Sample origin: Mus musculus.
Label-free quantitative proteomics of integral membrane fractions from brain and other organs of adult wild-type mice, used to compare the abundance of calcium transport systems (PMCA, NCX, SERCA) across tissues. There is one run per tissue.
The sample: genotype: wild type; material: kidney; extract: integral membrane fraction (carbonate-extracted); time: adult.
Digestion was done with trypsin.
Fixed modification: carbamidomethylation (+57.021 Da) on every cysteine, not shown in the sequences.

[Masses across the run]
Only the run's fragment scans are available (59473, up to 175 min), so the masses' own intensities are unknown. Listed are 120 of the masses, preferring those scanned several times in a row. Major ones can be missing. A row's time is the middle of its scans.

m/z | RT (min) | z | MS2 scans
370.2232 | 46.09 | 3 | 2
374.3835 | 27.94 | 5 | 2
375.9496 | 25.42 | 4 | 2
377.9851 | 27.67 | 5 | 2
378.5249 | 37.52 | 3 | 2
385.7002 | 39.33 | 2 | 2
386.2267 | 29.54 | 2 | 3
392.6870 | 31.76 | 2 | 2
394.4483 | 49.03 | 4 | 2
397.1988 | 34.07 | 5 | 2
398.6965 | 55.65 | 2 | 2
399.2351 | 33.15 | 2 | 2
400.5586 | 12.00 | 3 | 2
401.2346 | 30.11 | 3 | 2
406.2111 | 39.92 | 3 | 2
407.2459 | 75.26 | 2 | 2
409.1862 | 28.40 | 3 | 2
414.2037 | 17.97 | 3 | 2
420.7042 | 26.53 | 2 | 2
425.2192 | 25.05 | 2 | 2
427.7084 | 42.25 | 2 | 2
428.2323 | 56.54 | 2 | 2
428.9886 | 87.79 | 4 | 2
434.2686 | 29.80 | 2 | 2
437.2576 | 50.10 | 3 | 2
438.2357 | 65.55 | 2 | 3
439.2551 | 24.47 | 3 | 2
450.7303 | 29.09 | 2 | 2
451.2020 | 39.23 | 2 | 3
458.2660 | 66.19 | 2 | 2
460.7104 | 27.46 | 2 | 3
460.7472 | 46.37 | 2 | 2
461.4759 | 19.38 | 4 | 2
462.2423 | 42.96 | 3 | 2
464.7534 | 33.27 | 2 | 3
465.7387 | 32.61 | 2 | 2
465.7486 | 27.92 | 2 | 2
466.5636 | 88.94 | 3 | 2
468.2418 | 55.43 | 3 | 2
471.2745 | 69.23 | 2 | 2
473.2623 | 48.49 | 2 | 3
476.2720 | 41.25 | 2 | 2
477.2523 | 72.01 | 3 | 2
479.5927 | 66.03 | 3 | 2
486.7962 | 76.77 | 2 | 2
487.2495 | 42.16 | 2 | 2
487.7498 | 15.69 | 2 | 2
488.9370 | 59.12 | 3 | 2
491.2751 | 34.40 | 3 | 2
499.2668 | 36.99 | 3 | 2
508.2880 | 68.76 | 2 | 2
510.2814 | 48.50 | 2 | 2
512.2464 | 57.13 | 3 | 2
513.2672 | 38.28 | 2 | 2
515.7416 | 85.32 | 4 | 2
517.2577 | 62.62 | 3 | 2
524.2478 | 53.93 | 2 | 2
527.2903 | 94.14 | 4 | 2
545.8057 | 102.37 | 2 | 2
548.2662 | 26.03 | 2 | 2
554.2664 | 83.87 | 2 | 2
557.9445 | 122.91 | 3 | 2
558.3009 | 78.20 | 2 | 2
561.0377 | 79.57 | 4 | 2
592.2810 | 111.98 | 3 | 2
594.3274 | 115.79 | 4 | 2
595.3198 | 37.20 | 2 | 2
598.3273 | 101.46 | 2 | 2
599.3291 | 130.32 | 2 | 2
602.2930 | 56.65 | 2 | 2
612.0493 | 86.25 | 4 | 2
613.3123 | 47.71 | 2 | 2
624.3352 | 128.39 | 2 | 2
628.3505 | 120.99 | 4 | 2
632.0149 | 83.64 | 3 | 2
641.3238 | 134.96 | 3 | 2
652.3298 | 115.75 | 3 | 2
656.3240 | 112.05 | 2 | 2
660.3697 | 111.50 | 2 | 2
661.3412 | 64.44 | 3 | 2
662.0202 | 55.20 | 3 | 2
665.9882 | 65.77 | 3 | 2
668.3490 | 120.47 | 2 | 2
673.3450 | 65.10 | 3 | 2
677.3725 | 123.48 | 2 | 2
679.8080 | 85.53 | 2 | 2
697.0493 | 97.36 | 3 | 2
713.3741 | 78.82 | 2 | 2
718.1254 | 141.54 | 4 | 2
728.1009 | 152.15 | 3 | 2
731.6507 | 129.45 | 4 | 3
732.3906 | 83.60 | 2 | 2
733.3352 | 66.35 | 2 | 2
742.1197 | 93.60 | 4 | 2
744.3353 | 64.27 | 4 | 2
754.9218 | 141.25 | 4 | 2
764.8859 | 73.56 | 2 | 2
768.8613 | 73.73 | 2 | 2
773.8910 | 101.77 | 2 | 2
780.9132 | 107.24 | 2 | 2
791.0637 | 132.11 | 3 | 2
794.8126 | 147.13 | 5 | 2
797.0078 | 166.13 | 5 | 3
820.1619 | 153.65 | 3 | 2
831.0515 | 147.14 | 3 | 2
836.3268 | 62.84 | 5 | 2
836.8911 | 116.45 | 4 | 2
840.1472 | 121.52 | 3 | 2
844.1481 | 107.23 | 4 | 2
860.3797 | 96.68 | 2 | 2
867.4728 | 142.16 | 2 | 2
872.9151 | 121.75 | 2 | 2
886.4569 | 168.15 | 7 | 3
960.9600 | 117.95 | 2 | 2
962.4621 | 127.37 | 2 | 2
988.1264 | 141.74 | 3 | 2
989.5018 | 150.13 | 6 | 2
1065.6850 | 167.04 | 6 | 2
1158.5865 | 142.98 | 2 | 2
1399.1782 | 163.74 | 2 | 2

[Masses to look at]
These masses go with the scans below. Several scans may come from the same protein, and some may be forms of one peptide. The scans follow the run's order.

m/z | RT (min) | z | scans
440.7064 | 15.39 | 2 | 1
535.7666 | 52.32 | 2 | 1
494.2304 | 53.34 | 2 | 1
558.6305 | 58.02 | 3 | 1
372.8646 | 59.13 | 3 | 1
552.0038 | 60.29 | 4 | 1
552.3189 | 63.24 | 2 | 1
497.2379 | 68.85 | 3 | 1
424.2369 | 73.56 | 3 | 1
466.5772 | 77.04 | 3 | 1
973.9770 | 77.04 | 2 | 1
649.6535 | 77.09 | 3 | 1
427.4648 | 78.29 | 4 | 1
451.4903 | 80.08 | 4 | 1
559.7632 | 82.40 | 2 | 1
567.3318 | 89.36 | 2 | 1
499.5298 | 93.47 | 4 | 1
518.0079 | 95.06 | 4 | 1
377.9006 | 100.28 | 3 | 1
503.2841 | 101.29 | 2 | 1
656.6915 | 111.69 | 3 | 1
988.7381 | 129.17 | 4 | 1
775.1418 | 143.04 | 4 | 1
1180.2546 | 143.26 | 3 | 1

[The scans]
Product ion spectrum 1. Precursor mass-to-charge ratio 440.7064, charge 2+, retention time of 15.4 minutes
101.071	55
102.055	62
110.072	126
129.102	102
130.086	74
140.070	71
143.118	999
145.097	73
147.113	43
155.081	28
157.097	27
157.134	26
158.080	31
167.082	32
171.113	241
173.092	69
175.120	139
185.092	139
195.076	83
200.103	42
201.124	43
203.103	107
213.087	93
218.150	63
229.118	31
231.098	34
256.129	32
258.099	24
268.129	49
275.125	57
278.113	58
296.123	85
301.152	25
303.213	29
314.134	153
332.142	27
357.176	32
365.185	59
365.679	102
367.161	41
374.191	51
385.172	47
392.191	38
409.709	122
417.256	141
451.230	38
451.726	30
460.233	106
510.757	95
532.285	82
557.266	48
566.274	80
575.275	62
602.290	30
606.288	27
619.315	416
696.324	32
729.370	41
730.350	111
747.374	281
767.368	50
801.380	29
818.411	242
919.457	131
Shortlist:
1. HHWSDAK (85%)
Protein: DnaJ heat shock protein family (Hsp40) member C13 (Dnajc13, D4AFX7)
Assigned peaks:
110.072: imm H
129.102: y1-H2O
130.086: y1-NH3
218.150: y2
275.125: b2
147.113: y1
201.124: y2-NH3
606.288: y5

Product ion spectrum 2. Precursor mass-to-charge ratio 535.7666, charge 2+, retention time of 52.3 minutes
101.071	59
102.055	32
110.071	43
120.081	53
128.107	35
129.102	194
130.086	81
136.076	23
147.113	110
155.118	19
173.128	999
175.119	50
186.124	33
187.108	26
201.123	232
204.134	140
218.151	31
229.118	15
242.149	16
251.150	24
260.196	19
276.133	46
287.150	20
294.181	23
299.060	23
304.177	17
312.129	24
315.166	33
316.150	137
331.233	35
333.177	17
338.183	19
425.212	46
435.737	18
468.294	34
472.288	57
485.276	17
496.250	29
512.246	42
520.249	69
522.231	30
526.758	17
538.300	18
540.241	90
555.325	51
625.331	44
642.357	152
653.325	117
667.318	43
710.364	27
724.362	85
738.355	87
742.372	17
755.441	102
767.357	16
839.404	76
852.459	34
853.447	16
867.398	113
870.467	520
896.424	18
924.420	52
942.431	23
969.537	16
Shortlist:
1. FRTDFAEGK (99%)
Protein: DnaJ heat shock protein family (Hsp40) member C13 (Dnajc13, D4AFX7)
Assigned peaks:
129.102: y1-H2O
204.134: y2
316.150: y3-NH3
867.398: b7
147.113: y1
738.355: b6
130.086: y1-NH3
839.404: a7
520.249: b4
120.081: imm F
924.420: b8
667.318: b5
315.166: y3-H2O
186.124: y2-H2O
102.055: imm E
710.364: a6
187.108: y2-NH3
287.150: b2-NH3
896.424: a8
333.177: y3
304.177: b2
526.758: precursor-H2O++
767.357: y7
Likely interfering peptide: TVDLSSHLAK [z=2] - b2 201.123, y2 218.151, y3 331.233, y4 468.294, y5 555.325, y6 642.357, y7 755.441, b8 853.447, y8 870.467, y9 969.537

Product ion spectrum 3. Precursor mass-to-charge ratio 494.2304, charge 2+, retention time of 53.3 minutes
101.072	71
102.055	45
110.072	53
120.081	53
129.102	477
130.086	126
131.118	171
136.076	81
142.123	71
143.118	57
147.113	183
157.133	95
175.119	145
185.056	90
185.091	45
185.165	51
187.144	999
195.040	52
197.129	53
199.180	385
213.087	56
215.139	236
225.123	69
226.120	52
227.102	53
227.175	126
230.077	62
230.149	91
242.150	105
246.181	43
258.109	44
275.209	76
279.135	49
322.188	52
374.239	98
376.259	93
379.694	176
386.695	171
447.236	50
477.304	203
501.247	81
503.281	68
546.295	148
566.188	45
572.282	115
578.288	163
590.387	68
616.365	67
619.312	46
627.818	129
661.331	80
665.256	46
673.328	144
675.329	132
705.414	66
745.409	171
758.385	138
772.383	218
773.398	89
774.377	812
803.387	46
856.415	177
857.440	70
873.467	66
Shortlist:
1. DNPDVNWK (90%)
Protein: DnaJ heat shock protein family (Hsp40) member C13 (Dnajc13, D4AFX7)
Assigned peaks:
129.102: y1-H2O
147.113: y1
379.694: y6++
546.295: y4
758.385: y6
130.086: y1-NH3
661.331: y5
230.077: b2
447.236: y3

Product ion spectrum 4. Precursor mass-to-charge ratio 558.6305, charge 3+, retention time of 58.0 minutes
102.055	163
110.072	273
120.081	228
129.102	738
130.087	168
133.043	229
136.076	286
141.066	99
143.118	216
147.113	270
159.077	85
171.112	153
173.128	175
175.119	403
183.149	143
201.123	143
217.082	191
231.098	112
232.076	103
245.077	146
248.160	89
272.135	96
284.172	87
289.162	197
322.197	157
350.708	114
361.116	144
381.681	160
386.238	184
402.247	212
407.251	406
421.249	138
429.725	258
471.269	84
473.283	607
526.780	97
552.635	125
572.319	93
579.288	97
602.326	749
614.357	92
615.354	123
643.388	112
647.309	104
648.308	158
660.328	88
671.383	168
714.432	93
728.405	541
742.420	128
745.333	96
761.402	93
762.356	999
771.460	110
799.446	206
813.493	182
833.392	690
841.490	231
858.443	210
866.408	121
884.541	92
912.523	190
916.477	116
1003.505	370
Shortlist:
1. KRADTVGLACEAINR (99%)
Protein: DnaJ heat shock protein family (Hsp40) member C13 (Dnajc13, D4AFX7)
Assigned peaks:
762.356: y6
602.326: y5
833.392: y7
473.283: y4
728.405: b7
175.119: y1
1003.505: y9
841.490: b8
133.043: imm C(cam)
143.118: int GL-CO
402.247: y3
289.162: y2
217.082: int DT
912.523: b9
813.493: a8
173.128: int TV-CO
671.383: b6
102.055: imm E
381.681: y6++
171.112: int GL
361.116: int ACE
201.123: int TV
421.249: b8++
643.388: a6
232.076: int AC
745.333: y6-NH3
272.135: y2-NH3
572.319: b5
471.269: b4

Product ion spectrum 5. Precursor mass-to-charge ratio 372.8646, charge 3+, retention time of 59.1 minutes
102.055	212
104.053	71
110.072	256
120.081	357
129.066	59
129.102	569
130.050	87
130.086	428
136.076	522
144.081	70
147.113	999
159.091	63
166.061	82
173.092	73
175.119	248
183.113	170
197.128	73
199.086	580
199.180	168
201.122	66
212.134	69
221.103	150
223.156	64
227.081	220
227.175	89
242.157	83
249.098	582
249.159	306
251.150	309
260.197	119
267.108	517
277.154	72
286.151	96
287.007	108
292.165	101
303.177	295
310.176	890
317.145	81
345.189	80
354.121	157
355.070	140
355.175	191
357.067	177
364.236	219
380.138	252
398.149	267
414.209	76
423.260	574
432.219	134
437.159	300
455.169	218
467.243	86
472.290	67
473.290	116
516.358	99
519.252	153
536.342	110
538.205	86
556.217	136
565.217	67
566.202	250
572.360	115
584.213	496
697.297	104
Shortlist:
1. LHLFSSEQR (99%)
Protein: DnaJ heat shock protein family (Hsp40) member C13 (Dnajc13, D4AFX7)
Assigned peaks:
120.081: imm F
251.150: b2
303.177: y2
110.072: imm H
175.119: y1
364.236: b3
102.055: imm E
519.252: y4
432.219: y3
286.151: y2-NH3
414.209: y3-H2O
223.156: a2
Likely interfering peptide: EHMGEILYK [z=3] - y1 147.113, b2 267.108, y2 310.176, b3 398.149, y3 423.260, b4 455.169, y4 536.342, b5 584.213, b6 697.297

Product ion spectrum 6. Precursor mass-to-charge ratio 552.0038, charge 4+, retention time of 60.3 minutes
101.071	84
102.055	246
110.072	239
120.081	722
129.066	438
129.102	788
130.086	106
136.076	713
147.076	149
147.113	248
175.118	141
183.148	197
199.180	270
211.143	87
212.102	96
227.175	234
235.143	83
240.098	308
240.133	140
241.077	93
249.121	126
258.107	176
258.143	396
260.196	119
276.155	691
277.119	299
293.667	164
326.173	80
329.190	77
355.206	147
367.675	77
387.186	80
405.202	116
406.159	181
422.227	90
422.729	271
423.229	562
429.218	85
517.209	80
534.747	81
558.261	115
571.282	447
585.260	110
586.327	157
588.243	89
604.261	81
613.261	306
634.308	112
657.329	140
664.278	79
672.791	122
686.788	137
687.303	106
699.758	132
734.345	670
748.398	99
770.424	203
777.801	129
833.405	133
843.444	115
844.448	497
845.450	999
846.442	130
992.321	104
Shortlist:
1. KGDCDKTYGAEFVYSEHAK (90%)
Protein: DnaJ heat shock protein family (Hsp40) member C13 (Dnajc13, D4AFX7)
Assigned peaks:
129.102: y1-H2O
120.081: imm F
136.076: imm Y
734.345: y6
571.282: y5
240.098: int GAE-H2O
613.261: b11++
147.113: y1
102.055: imm E
110.072: imm H
258.107: int GAE
355.206: y3
686.788: b12++
833.405: y7
130.086: y1-NH3
604.261: b11-H2O++
367.675: y6++

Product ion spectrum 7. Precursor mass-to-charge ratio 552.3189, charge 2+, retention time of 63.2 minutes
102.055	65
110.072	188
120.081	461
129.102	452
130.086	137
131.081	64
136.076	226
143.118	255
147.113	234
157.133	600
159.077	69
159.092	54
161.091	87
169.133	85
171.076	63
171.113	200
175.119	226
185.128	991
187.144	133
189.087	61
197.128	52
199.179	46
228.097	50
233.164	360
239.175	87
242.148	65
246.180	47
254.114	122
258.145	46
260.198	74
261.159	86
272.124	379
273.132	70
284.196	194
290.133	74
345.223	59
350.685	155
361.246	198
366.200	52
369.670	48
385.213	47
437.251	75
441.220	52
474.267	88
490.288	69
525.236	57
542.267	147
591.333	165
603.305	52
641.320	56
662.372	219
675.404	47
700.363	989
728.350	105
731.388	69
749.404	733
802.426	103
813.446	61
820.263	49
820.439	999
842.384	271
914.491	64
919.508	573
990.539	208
Shortlist:
1. LAVASATETLK (99%)
Protein: DnaJ heat shock protein family (Hsp40) member C13 (Dnajc13, D4AFX7)
Assigned peaks:
820.439: y8
185.128: b2
749.404: y7
157.133: a2
919.508: y9
129.102: y1-H2O
143.118: int AV-CO
147.113: y1
662.372: y6
990.539: y10
171.113: int AV
361.246: y3
284.196: b3
591.333: y5
130.086: y1-NH3
802.426: y8-H2O
260.198: y2
159.077: int AS
490.288: y4
731.388: y7-H2O
242.148: int AVA
102.055: imm E
131.081: int AS-CO
366.200: y7-H2O++
258.145: int VAS

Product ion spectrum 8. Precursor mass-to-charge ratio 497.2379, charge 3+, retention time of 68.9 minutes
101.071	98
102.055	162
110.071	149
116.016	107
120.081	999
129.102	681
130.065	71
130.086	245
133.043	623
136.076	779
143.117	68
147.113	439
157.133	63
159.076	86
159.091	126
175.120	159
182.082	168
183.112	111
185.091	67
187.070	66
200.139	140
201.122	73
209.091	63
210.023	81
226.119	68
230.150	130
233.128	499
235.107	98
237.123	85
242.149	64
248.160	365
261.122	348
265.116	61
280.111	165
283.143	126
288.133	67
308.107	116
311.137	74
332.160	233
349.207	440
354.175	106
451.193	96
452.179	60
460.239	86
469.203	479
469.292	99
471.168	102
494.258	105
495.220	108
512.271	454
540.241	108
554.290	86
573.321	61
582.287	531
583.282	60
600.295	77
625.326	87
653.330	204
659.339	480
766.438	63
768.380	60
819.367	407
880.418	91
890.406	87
Shortlist:
1. ENKDLACFYTTK (99%)
Protein: DnaJ heat shock protein family (Hsp40) member C13 (Dnajc13, D4AFX7)
Assigned peaks:
120.081: imm F
136.076: imm Y
129.102: y1-H2O
133.043: imm C(cam)
582.287: b5-H2O
659.339: y5
469.203: b4-H2O
512.271: y4
349.207: y3
147.113: y1
819.367: y6
248.160: y2
130.086: y1-NH3
653.330: b6-H2O
280.111: int CF-CO
102.055: a1
230.150: y2-H2O
283.143: int FY-CO
308.107: int CF
354.175: b3-H2O
494.258: y4-H2O
471.168: int CFY
235.107: b4-H2O++
890.406: y7
237.123: int YT-CO
600.295: b5
311.137: int FY
265.116: int YT

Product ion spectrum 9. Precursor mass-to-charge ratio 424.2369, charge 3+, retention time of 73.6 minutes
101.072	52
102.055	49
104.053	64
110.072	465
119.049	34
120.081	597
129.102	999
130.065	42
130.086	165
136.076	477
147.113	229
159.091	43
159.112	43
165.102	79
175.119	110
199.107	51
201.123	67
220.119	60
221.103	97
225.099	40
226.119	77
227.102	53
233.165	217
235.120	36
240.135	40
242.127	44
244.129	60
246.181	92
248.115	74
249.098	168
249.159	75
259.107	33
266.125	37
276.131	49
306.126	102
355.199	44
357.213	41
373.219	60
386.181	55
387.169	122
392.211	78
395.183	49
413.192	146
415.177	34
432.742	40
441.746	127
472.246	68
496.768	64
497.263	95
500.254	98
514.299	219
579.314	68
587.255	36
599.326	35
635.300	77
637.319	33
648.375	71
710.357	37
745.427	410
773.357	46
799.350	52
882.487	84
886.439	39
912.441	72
Shortlist:
1. LFQHPSMAIVK (99%)
Protein: DnaJ heat shock protein family (Hsp40) member C13 (Dnajc13, D4AFX7)
Assigned peaks:
129.102: y1-H2O
120.081: imm F
110.072: imm H
745.427: y7
147.113: y1
233.165: a2
130.086: y1-NH3
413.192: int FQH
441.746: y8++
387.169: int PSMA
500.254: int PSMAI
497.263: y9-NH3++
246.181: y2
882.487: y8
912.441: b8
648.375: y6
579.314: y10++
104.053: imm M
496.768: y9-H2O++
373.219: y7++
101.072: imm Q
432.742: y8-H2O++
710.357: b6
266.125: int QH
235.120: int HP
599.326: int PSMAIV

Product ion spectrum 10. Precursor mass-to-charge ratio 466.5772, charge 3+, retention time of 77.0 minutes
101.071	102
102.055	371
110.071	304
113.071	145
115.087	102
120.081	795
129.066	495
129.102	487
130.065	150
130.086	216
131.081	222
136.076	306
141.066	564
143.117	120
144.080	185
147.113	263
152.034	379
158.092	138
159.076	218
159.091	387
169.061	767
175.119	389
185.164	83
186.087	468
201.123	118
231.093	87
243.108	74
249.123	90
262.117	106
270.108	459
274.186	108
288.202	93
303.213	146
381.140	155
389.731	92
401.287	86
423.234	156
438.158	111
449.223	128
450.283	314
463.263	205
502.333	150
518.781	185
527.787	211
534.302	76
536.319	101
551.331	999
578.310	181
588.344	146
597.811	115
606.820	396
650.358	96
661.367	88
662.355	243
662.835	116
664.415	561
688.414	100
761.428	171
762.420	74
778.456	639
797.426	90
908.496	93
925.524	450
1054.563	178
Shortlist:
1. GQGTEFNLTFRK (99%)
Protein: DnaJ heat shock protein family (Hsp40) member C13 (Dnajc13, D4AFX7)
Assigned peaks:
551.331: y4
120.081: imm F
169.061: b2-NH3
778.456: y6
141.066: int GT-H2O
664.415: y5
129.102: y1-H2O
186.087: b2
925.524: y7
606.820: y10++
102.055: imm E
450.283: y3
147.113: y1
131.081: int GT-CO
159.076: int GT
130.086: y1-NH3
527.787: y8++
463.263: y7++
518.781: y8-H2O++
578.310: y9++
1054.563: y8
761.428: y6-NH3
303.213: y2
158.092: a2
597.811: y10-H2O++
262.117: int FN
101.071: imm Q
908.496: y7-NH3
389.731: y6++
249.123: int TF
534.302: y4-NH3
243.108: b3

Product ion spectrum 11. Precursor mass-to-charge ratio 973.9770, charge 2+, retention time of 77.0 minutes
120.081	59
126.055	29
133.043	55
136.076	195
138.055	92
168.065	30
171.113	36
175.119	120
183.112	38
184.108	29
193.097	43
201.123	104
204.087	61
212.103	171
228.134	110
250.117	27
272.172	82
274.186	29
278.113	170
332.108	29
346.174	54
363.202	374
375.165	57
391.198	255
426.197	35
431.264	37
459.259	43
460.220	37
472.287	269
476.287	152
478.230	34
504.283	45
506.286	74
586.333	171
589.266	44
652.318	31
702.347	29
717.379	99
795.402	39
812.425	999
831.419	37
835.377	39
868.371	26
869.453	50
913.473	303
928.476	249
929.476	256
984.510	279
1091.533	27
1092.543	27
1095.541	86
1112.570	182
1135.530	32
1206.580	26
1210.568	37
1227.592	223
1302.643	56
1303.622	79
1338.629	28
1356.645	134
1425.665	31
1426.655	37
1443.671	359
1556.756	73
Shortlist:
1. LGGYLSEDQATPENPTVR (99%)
Protein: DnaJ heat shock protein family (Hsp40) member C13 (Dnajc13, D4AFX7)
Assigned peaks:
812.425: y7
363.202: a4
1443.671: y13
913.473: y8
984.510: y9
472.287: y4
391.198: b4
1227.592: y11
136.076: imm Y
1112.570: y10
586.333: y5
212.103: int NP
278.113: int GGY
476.287: a5
1356.645: y12
175.119: y1
228.134: b3
201.123: int LS
1095.541: y10-NH3
1556.756: y14
504.283: b5
835.377: b8
795.402: y7-NH3
183.112: int LS-H2O
1426.655: y13-NH3
1210.568: y11-NH3
171.113: b2
1135.530: b11
1425.665: y13-H2O
702.347: b7-H2O
332.108: int SED
274.186: y2
184.108: int NP-CO
1338.629: y12-H2O
Likely interfering peptide: EVCGGDLHGPTGTFTSPNYPNPNPHPR [z=3] - y2 272.172, y4 506.286, y6 717.379, y7 831.419, y8 928.476, y9 1091.533

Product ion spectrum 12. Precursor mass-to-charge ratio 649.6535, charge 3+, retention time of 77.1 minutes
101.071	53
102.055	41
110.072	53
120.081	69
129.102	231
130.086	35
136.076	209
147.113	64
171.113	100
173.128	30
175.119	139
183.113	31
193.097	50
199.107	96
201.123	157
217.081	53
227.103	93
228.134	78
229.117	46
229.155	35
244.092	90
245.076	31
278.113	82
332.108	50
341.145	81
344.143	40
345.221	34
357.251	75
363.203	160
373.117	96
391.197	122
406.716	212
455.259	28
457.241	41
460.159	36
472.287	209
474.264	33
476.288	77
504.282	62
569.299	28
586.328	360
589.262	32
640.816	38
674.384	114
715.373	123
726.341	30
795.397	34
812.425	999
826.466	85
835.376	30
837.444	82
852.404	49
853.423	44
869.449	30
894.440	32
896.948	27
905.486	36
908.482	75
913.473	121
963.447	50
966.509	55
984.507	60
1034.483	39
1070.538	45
Same neutral mass as scan 11, in a different charge state and at about the same time. Shared peaks include scan 11's b5, b8, y1, y4, y5, y7, y8 and y9.
Shortlist:
1. LGGYLSEDQATPENPTVR (99%)
Protein: DnaJ heat shock protein family (Hsp40) member C13 (Dnajc13, D4AFX7)
Assigned peaks:
812.425: y7
586.328: y5
406.716: y7++
472.287: y4
136.076: imm Y
363.203: a4
201.123: int LS
175.119: y1
715.373: y6
391.197: b4
913.473: y8
171.113: b2
199.107: int TP
227.103: int PE
244.092: int DQ
278.113: int GGY
341.145: int PEN
228.134: b3
476.288: a5
504.282: b5
984.507: y9
217.081: int SE
101.071: imm Q
332.108: int SED
963.447: b9
457.241: y8++
102.055: imm E
1034.483: b10
795.397: y7-NH3
245.076: int ED
183.113: int LS-H2O
835.376: b8
173.128: int LS-CO
455.259: y4-NH3
569.299: y5-NH3

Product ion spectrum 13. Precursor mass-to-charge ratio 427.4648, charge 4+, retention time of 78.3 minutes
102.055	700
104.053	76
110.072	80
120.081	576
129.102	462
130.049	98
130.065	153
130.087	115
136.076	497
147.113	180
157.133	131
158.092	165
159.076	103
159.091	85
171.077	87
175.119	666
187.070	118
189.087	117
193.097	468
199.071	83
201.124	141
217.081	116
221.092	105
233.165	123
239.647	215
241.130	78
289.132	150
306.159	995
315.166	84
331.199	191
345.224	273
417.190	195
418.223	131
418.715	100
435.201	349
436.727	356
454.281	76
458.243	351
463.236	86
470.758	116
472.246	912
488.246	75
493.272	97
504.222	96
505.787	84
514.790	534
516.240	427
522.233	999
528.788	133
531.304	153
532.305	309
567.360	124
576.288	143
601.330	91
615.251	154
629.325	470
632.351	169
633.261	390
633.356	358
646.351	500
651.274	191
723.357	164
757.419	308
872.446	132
Shortlist:
1. TREELKDALESEMR (99%)
Protein: DnaJ heat shock protein family (Hsp40) member C13 (Dnajc13, D4AFX7)
Assigned peaks:
522.233: y4
306.159: y2
472.246: b8++
102.055: imm E
175.119: y1
629.325: b5
516.240: b4
633.261: y5-H2O
436.727: b7++
435.201: y3
757.419: b6
417.190: y3-H2O
651.274: y5
158.092: y1-NH3
289.132: y2-NH3
528.788: b9++
872.446: b7
187.070: int DA
189.087: int ES-CO
217.081: int ES
159.076: int DA-CO
504.222: y4-H2O
601.330: a5
463.236: b8-H2O++
315.166: b5++
199.071: int ES-H2O
241.130: b2-NH3
104.053: imm M
488.246: a4

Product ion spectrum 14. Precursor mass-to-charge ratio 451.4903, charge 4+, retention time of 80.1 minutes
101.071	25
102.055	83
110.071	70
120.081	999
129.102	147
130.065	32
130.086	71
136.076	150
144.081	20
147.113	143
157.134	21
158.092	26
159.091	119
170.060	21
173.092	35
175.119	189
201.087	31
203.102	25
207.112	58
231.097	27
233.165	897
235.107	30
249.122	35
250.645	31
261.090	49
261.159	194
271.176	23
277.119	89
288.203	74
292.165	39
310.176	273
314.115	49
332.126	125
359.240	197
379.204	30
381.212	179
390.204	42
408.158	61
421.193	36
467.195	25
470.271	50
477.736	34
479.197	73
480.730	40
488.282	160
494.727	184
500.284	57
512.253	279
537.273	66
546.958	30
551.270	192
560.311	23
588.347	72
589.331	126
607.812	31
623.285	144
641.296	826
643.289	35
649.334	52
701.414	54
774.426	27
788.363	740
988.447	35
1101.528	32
Shortlist:
1. FSTEHRTELLTEALR (99%)
Protein: DnaJ heat shock protein family (Hsp40) member C13 (Dnajc13, D4AFX7)
Assigned peaks:
120.081: imm F
359.240: y3
551.270: b9++
175.119: y1
494.727: b8++
488.282: y4
589.331: y5
102.055: imm E
288.203: y2
110.071: imm H
207.112: a2
500.284: int RTEL
649.334: b11-H2O++
470.271: y4-H2O
988.447: b8
1101.528: b9
607.812: b10++
235.107: b2
158.092: y1-NH3
271.176: y2-NH3
Likely interfering peptide: LFEMAYK [z=2] - y1 147.113, b2 261.159, y2 310.176, y3 381.212, b3 390.204, y4 512.253, y5 641.296, y6 788.363

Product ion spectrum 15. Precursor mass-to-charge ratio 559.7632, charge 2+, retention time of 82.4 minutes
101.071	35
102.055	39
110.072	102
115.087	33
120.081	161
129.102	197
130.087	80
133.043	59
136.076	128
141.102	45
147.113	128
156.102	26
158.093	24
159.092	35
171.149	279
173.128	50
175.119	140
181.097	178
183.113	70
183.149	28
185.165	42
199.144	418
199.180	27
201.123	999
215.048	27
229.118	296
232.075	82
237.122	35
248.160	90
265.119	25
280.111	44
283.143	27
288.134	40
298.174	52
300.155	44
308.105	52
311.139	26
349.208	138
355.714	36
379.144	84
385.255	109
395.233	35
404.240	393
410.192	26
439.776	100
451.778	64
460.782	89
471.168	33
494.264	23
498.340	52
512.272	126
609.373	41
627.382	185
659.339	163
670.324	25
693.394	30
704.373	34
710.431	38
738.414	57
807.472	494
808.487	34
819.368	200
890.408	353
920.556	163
Relative to scan 8, this peptide measures about 371.18 Da lighter. Shared peaks include that scan's y1, y2, y3, y4, y5, y6 and y7. Shifted by that mass: that scan's b5 to 229.118 (b2 here).
Shortlist:
1. DLACFYTTK (99%)
Protein: DnaJ heat shock protein family (Hsp40) member C13 (Dnajc13, D4AFX7)
Assigned peaks:
201.123: a2
890.408: y7
229.118: b2
819.368: y6
129.102: y1-H2O
659.339: y5
120.081: imm F
349.208: y3
136.076: imm Y
147.113: y1
512.272: y4
248.160: y2
379.144: int ACF
232.075: int AC
130.087: y1-NH3
133.043: imm C(cam)
308.105: int CF
280.111: int CF-CO
300.155: b3
237.122: int YT-CO
471.168: int CFY
283.143: int FY-CO
410.192: y6++
311.139: int FY
265.119: int YT
494.264: y4-H2O

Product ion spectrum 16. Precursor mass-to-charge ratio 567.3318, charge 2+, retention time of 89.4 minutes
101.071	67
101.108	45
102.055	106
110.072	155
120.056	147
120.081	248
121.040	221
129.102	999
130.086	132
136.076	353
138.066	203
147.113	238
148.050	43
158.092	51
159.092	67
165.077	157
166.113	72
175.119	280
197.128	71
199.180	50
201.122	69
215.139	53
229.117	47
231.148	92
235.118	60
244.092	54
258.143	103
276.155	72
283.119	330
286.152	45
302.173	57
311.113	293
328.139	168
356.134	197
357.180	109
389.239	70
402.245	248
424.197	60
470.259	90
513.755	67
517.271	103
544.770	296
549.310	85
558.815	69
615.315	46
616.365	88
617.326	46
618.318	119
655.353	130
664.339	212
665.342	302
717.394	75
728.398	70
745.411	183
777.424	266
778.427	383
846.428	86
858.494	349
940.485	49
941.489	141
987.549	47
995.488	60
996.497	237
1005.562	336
Shortlist:
1. KFLENLLEK (99%)
Protein: DnaJ heat shock protein family (Hsp40) member C13 (Dnajc13, D4AFX7)
Assigned peaks:
129.102: y1-H2O
1005.562: y8
120.081: imm F
147.113: y1
130.086: y1-NH3
102.055: imm E
258.143: y2-H2O
470.259: int LENL
616.365: y5
276.155: y2
389.239: y3
728.398: b6-NH3
558.815: precursor-NH3++
987.549: b8
615.315: b5-NH3
101.108: a1

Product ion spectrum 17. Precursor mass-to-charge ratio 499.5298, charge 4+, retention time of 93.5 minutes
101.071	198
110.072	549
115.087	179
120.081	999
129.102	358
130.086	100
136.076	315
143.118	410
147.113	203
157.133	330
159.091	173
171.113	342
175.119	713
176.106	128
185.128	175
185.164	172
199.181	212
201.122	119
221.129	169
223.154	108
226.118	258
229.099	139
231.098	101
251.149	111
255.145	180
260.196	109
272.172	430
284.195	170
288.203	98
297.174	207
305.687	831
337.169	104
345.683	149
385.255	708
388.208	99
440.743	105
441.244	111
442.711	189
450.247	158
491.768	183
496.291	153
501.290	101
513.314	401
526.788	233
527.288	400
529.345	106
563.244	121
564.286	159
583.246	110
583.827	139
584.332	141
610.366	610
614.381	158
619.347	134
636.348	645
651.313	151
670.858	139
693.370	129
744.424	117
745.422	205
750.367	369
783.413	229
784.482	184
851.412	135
Shortlist:
1. VAILLHHIMQDNPQLPR (99%)
Protein: DnaJ heat shock protein family (Hsp40) member C13 (Dnajc13, D4AFX7)
Assigned peaks:
305.687: y5++
175.119: y1
385.255: y3
636.348: b11++
610.366: y5
110.072: imm H
272.172: y2
143.118: a2
513.314: y4
171.113: b2
157.133: int AI-CO
226.118: int PQ
297.174: y5-NH3++
101.071: imm Q
784.482: b7
255.145: y2-NH3
185.128: int AI
284.195: b3
496.291: y4-NH3
693.370: b12++
251.149: int LH
223.154: int LH-CO
501.290: int LLHH
388.208: int LHH

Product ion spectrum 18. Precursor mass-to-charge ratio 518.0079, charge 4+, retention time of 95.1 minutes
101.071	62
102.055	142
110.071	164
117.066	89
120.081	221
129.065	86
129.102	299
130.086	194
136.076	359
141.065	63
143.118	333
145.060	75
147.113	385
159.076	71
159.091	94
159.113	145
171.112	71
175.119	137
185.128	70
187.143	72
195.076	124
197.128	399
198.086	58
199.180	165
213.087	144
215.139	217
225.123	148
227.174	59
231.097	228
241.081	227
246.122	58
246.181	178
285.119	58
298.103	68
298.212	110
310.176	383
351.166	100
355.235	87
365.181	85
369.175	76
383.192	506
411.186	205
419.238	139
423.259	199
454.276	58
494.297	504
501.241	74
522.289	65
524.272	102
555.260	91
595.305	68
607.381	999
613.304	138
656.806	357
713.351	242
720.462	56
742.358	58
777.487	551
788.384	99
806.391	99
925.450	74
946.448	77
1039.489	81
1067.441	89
Shortlist:
1. ELGSASVISWNHHEFEVK (99%)
Protein: DnaJ heat shock protein family (Hsp40) member C13 (Dnajc13, D4AFX7)
Assigned peaks:
147.113: y1
656.806: y10++
129.102: y1-H2O
713.351: y11++
120.081: imm F
215.139: a2
130.086: y1-NH3
246.181: y2
110.071: imm H
225.123: b2-H2O
102.055: a1
788.384: y6
806.391: y13++
159.091: imm W
1039.489: y8
369.175: b4-H2O
925.450: y7
501.241: int ISWN
522.289: y4
Likely interfering peptide: EEGILALYK [z=2] - y2 310.176, y3 423.259, y4 494.297, y5 607.381, y6 720.462, y7 777.487

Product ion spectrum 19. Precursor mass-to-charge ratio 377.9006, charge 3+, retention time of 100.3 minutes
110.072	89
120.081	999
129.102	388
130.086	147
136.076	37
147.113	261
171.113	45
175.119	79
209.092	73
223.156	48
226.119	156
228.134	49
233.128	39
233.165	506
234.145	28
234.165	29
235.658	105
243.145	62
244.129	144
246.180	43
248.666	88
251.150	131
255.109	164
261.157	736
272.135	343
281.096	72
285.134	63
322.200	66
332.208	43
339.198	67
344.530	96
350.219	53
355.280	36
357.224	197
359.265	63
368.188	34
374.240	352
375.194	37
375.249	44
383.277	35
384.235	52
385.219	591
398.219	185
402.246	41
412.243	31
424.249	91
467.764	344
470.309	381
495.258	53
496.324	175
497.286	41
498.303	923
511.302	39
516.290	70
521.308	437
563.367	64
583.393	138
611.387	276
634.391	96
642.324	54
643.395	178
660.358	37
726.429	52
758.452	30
Shortlist:
1. DRLILFLNK (99%)
Protein: DnaJ heat shock protein family (Hsp40) member C13 (Dnajc13, D4AFX7)
Assigned peaks:
120.081: imm F
498.303: b4
261.157: y2
385.219: b3
521.308: y4
129.102: y1-H2O
470.309: a4
374.240: y3
272.135: b2
611.387: b5
147.113: y1
357.224: a3
255.109: b2-NH3
130.086: y1-NH3
244.129: y2-NH3
583.393: a5
634.391: y5
243.145: y2-H2O
228.134: int LN
383.277: int RLI
758.452: b6

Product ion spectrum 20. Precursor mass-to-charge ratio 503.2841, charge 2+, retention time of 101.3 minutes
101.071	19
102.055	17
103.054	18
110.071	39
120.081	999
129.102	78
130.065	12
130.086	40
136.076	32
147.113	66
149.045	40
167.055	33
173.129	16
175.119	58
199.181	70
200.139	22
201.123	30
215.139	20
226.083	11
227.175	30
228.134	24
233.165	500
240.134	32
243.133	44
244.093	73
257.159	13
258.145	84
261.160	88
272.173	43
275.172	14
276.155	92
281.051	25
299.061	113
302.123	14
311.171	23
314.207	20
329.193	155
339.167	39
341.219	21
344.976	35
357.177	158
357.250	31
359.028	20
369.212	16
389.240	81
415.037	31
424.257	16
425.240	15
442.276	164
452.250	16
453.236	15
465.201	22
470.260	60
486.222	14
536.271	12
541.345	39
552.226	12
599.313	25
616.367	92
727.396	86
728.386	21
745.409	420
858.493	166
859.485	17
Against scan 16, the neutral mass is about 128.10 Da lighter. Shared peaks include that scan's y1, y2, y3 and y5.
Shortlist:
1. FLENLLEK (99%)
Protein: DnaJ heat shock protein family (Hsp40) member C13 (Dnajc13, D4AFX7)
Assigned peaks:
120.081: imm F
233.165: a2
745.409: y6
858.493: y7
357.177: int LEN
616.367: y5
276.155: y2
261.160: b2
727.396: y6-H2O
258.145: y2-H2O
389.240: y3
129.102: y1-H2O
244.093: int EN
199.181: int LL-CO
147.113: y1
470.260: int LENL
243.133: int LE
130.086: y1-NH3
339.167: int LEN-H2O
227.175: int LL
599.313: b5-H2O
228.134: int NL
200.139: int NL-CO
341.219: int NLL
728.386: y6-NH3
215.139: int LE-CO
102.055: imm E
226.083: int EN-H2O

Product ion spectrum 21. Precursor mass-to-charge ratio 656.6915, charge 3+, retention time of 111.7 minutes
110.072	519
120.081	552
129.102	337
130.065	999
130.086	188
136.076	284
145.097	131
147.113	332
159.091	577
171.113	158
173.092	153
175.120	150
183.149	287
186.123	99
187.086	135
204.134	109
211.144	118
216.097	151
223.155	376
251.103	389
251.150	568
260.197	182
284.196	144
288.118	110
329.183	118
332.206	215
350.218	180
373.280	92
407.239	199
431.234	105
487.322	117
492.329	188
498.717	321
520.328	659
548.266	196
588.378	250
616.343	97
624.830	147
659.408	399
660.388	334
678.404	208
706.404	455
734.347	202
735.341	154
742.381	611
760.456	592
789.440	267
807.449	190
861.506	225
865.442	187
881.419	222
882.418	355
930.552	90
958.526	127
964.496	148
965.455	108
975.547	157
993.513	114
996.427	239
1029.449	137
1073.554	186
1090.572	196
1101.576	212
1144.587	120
Shortlist:
1. HLVGLWTADNTTATNLLK (99%)
Protein: DnaJ heat shock protein family (Hsp40) member C13 (Dnajc13, D4AFX7)
Assigned peaks:
520.328: b5
760.456: y7
159.091: imm W
251.150: b2
110.072: imm H
706.404: b6
659.408: y6
223.155: a2
129.102: y1-H2O
147.113: y1
789.440: b7-H2O
861.506: y8
332.206: b3-H2O
678.404: a6
407.239: b4
1090.572: y10
807.449: b7
130.086: y1-NH3
492.329: a5
1073.554: y10-NH3
260.197: y2
350.218: b3
975.547: y9
173.092: int TA
216.097: int NT
145.097: int TA-CO
958.526: y9-NH3
1144.587: y11-NH3
329.183: int TNL
487.322: y4
993.513: b9
288.118: int TAD
373.280: y3
Likely interfering peptide: LGLM[Oxidation]FWTDQGK [z=2] - b2 171.113, y2 204.134, b3 284.196, b4 431.234, y5 548.266, y6 734.347, y7 881.419

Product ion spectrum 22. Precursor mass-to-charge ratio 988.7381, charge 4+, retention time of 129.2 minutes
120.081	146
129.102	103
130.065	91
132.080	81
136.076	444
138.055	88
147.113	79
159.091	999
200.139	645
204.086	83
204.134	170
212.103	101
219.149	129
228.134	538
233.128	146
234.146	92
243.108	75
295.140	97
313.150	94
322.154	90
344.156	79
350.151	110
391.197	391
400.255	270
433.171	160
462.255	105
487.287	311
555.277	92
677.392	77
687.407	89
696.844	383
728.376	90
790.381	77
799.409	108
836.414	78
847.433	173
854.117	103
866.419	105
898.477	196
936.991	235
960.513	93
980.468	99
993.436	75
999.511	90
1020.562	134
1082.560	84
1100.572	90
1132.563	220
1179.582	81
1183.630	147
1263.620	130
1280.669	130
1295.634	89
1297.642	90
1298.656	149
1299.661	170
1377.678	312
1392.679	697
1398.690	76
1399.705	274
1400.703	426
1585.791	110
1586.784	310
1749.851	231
Shortlist:
1. VFSVGTHAVTTYNPNTLEVTNQWPYGDICSISPVGK (90%)
Protein: DnaJ heat shock protein family (Hsp40) member C13 (Dnajc13, D4AFX7)
Assigned peaks:
159.091: imm W
1392.679: y13
136.076: imm Y
391.197: int FSVG
696.844: y13++
1377.678: b13
487.287: y5
400.255: y4
1132.563: y11
898.477: b9
847.433: y8
204.134: y2
433.171: int PYGD
120.081: imm F
219.149: a2
799.409: b8
129.102: y1-H2O
212.103: int NP
295.140: int PNT-H2O
313.150: int PNT
960.513: y9
555.277: int PNTLE
1100.572: b11
728.376: b7
687.407: y7
1295.634: y12
1082.560: b11-H2O
147.113: y1
344.156: int TNQ
836.414: b16-H2O++
243.108: int NQ

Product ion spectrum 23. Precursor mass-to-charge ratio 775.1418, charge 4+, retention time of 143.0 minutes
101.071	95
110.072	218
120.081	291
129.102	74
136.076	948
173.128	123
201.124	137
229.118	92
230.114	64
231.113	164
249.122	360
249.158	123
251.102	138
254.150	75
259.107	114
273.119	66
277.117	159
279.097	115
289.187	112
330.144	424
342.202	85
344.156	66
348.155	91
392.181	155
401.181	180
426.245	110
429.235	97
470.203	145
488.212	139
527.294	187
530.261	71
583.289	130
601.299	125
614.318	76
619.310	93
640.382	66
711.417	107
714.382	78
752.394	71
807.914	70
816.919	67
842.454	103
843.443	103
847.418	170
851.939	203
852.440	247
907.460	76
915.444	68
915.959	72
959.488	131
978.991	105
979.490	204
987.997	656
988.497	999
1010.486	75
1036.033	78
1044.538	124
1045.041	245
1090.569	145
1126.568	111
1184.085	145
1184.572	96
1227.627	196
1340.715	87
Shortlist:
1. EFAASLLDYIGSQAQYLHTFMAITHAAK (99%)
Protein: DnaJ heat shock protein family (Hsp40) member C13 (Dnajc13, D4AFX7)
Assigned peaks:
988.497: y18++ M+1
136.076: imm Y
987.997: y18++
330.144: b3-H2O
249.122: a2
120.081: imm F
852.440: y15++ M+1
1045.041: y19++ M+1
110.072: imm H
979.490: y18-NH3++
851.939: y15++
1227.627: y11
527.294: y5
401.181: b4-H2O
847.418: b8
277.117: b2
392.181: int LDY
1090.569: y10
488.212: b5-H2O
251.102: int DY-CO
201.124: y2-NH3
959.488: y17++
601.299: b6-H2O
1044.538: y19++
279.097: int DY
259.107: b2-H2O
289.187: y3
426.245: y4
711.417: y7
978.991: y18-H2O++
842.454: y8
429.235: int SLLD
101.071: imm Q
619.310: b6
229.118: int LD
348.155: b3
1340.715: y12
342.202: int LLD
714.382: b7-H2O
1036.033: y19-NH3++
614.318: y11++
907.460: y16-NH3++
1010.486: b9
129.102: y1-H2O
915.959: y16++
752.394: y13++
807.914: y14-NH3++
344.156: int GSQA
273.119: int GSQ
640.382: y6
230.114: int AAS

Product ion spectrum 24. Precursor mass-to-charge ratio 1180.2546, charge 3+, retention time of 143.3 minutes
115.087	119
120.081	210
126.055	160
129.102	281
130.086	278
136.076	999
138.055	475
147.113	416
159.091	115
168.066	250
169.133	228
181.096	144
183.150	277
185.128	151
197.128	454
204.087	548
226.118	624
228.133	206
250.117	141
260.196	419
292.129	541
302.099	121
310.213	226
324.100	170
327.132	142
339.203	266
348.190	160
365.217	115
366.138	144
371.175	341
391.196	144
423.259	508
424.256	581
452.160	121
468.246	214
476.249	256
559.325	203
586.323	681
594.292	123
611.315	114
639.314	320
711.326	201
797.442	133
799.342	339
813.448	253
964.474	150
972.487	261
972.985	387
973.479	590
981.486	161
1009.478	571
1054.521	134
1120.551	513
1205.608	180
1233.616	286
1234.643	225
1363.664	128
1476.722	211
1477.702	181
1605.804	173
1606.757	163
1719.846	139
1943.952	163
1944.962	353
Shortlist:
1. ALYQYCPIPVINYPQLENELFCNIYYLK (99%)
Protein: DnaJ heat shock protein family (Hsp40) member C13 (Dnajc13, D4AFX7)
Assigned peaks:
136.076: imm Y
586.323: y4
226.118: int PQ
973.479: y7
424.256: int PVIN
1009.478: b8
292.129: int YQ
1120.551: y8
423.259: y3
197.128: int PV
260.196: y2
147.113: y1
972.985: y15++ M+1
1944.962: y15 M+1
371.175: int CPI
799.342: b6
639.314: b5
129.102: y1-H2O
130.086: y1-NH3
339.203: int PQL
972.487: y15++
476.249: b4
813.448: y6
169.133: int PV-CO
310.213: int IPV
468.246: int PQLE
1476.722: y11
120.081: imm F
228.133: int IN
711.326: int PQLENE
1205.608: b10
324.100: int YC
1943.952: y15
981.486: a8
348.190: b3
185.128: b2
391.196: int INY
327.132: int YY
452.160: int QYC
611.315: a5

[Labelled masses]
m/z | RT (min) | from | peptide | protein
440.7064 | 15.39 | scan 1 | HHWSDAK | Dnajc13
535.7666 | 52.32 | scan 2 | FRTDFAEGK | Dnajc13
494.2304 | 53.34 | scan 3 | DNPDVNWK | Dnajc13
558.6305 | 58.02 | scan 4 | KRADTVGLACEAINR | Dnajc13
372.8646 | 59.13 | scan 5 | LHLFSSEQR | Dnajc13
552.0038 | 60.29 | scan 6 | KGDCDKTYGAEFVYSEHAK | Dnajc13
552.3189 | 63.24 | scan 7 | LAVASATETLK | Dnajc13
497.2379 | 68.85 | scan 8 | ENKDLACFYTTK | Dnajc13
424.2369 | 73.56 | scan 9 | LFQHPSMAIVK | Dnajc13
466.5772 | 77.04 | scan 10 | GQGTEFNLTFRK | Dnajc13
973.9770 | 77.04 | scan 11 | LGGYLSEDQATPENPTVR | Dnajc13
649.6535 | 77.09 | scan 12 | LGGYLSEDQATPENPTVR | Dnajc13
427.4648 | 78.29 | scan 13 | TREELKDALESEMR | Dnajc13
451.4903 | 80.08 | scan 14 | FSTEHRTELLTEALR | Dnajc13
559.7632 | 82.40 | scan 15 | DLACFYTTK | Dnajc13
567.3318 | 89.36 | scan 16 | KFLENLLEK | Dnajc13
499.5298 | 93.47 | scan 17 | VAILLHHIMQDNPQLPR | Dnajc13
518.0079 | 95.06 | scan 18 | ELGSASVISWNHHEFEVK | Dnajc13
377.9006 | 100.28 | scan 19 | DRLILFLNK | Dnajc13
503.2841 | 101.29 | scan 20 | FLENLLEK | Dnajc13
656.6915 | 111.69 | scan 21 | HLVGLWTADNTTATNLLK | Dnajc13
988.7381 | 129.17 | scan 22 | VFSVGTHAVTTYNPNTLEVTNQWPYGDICSISPVGK | Dnajc13
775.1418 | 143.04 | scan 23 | EFAASLLDYIGSQAQYLHTFMAITHAAK | Dnajc13
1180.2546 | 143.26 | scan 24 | ALYQYCPIPVINYPQLENELFCNIYYLK | Dnajc13

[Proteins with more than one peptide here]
- Scans 1, 2, 3, 4, 5, 6, 7, 8, 9, 10, 11, 12, 13, 14, 15, 16, 17, 18, 19, 20, 21, 22, 23 and 24: 23 peptides of DnaJ heat shock protein family (Hsp40) member C13 (Dnajc13, D4AFX7). These scans cover residues 6-17, 27-74, 85-108, 119-125, 179-187, 506-514, 569-579, 636-653, 785-798, 805-822, 916-924, 1107-1123, 1237-1264, 1594-1611, 1626-1636, 1671-1689, 1714-1741, 1960-1967 and 2106-2120 of its 2248 residues.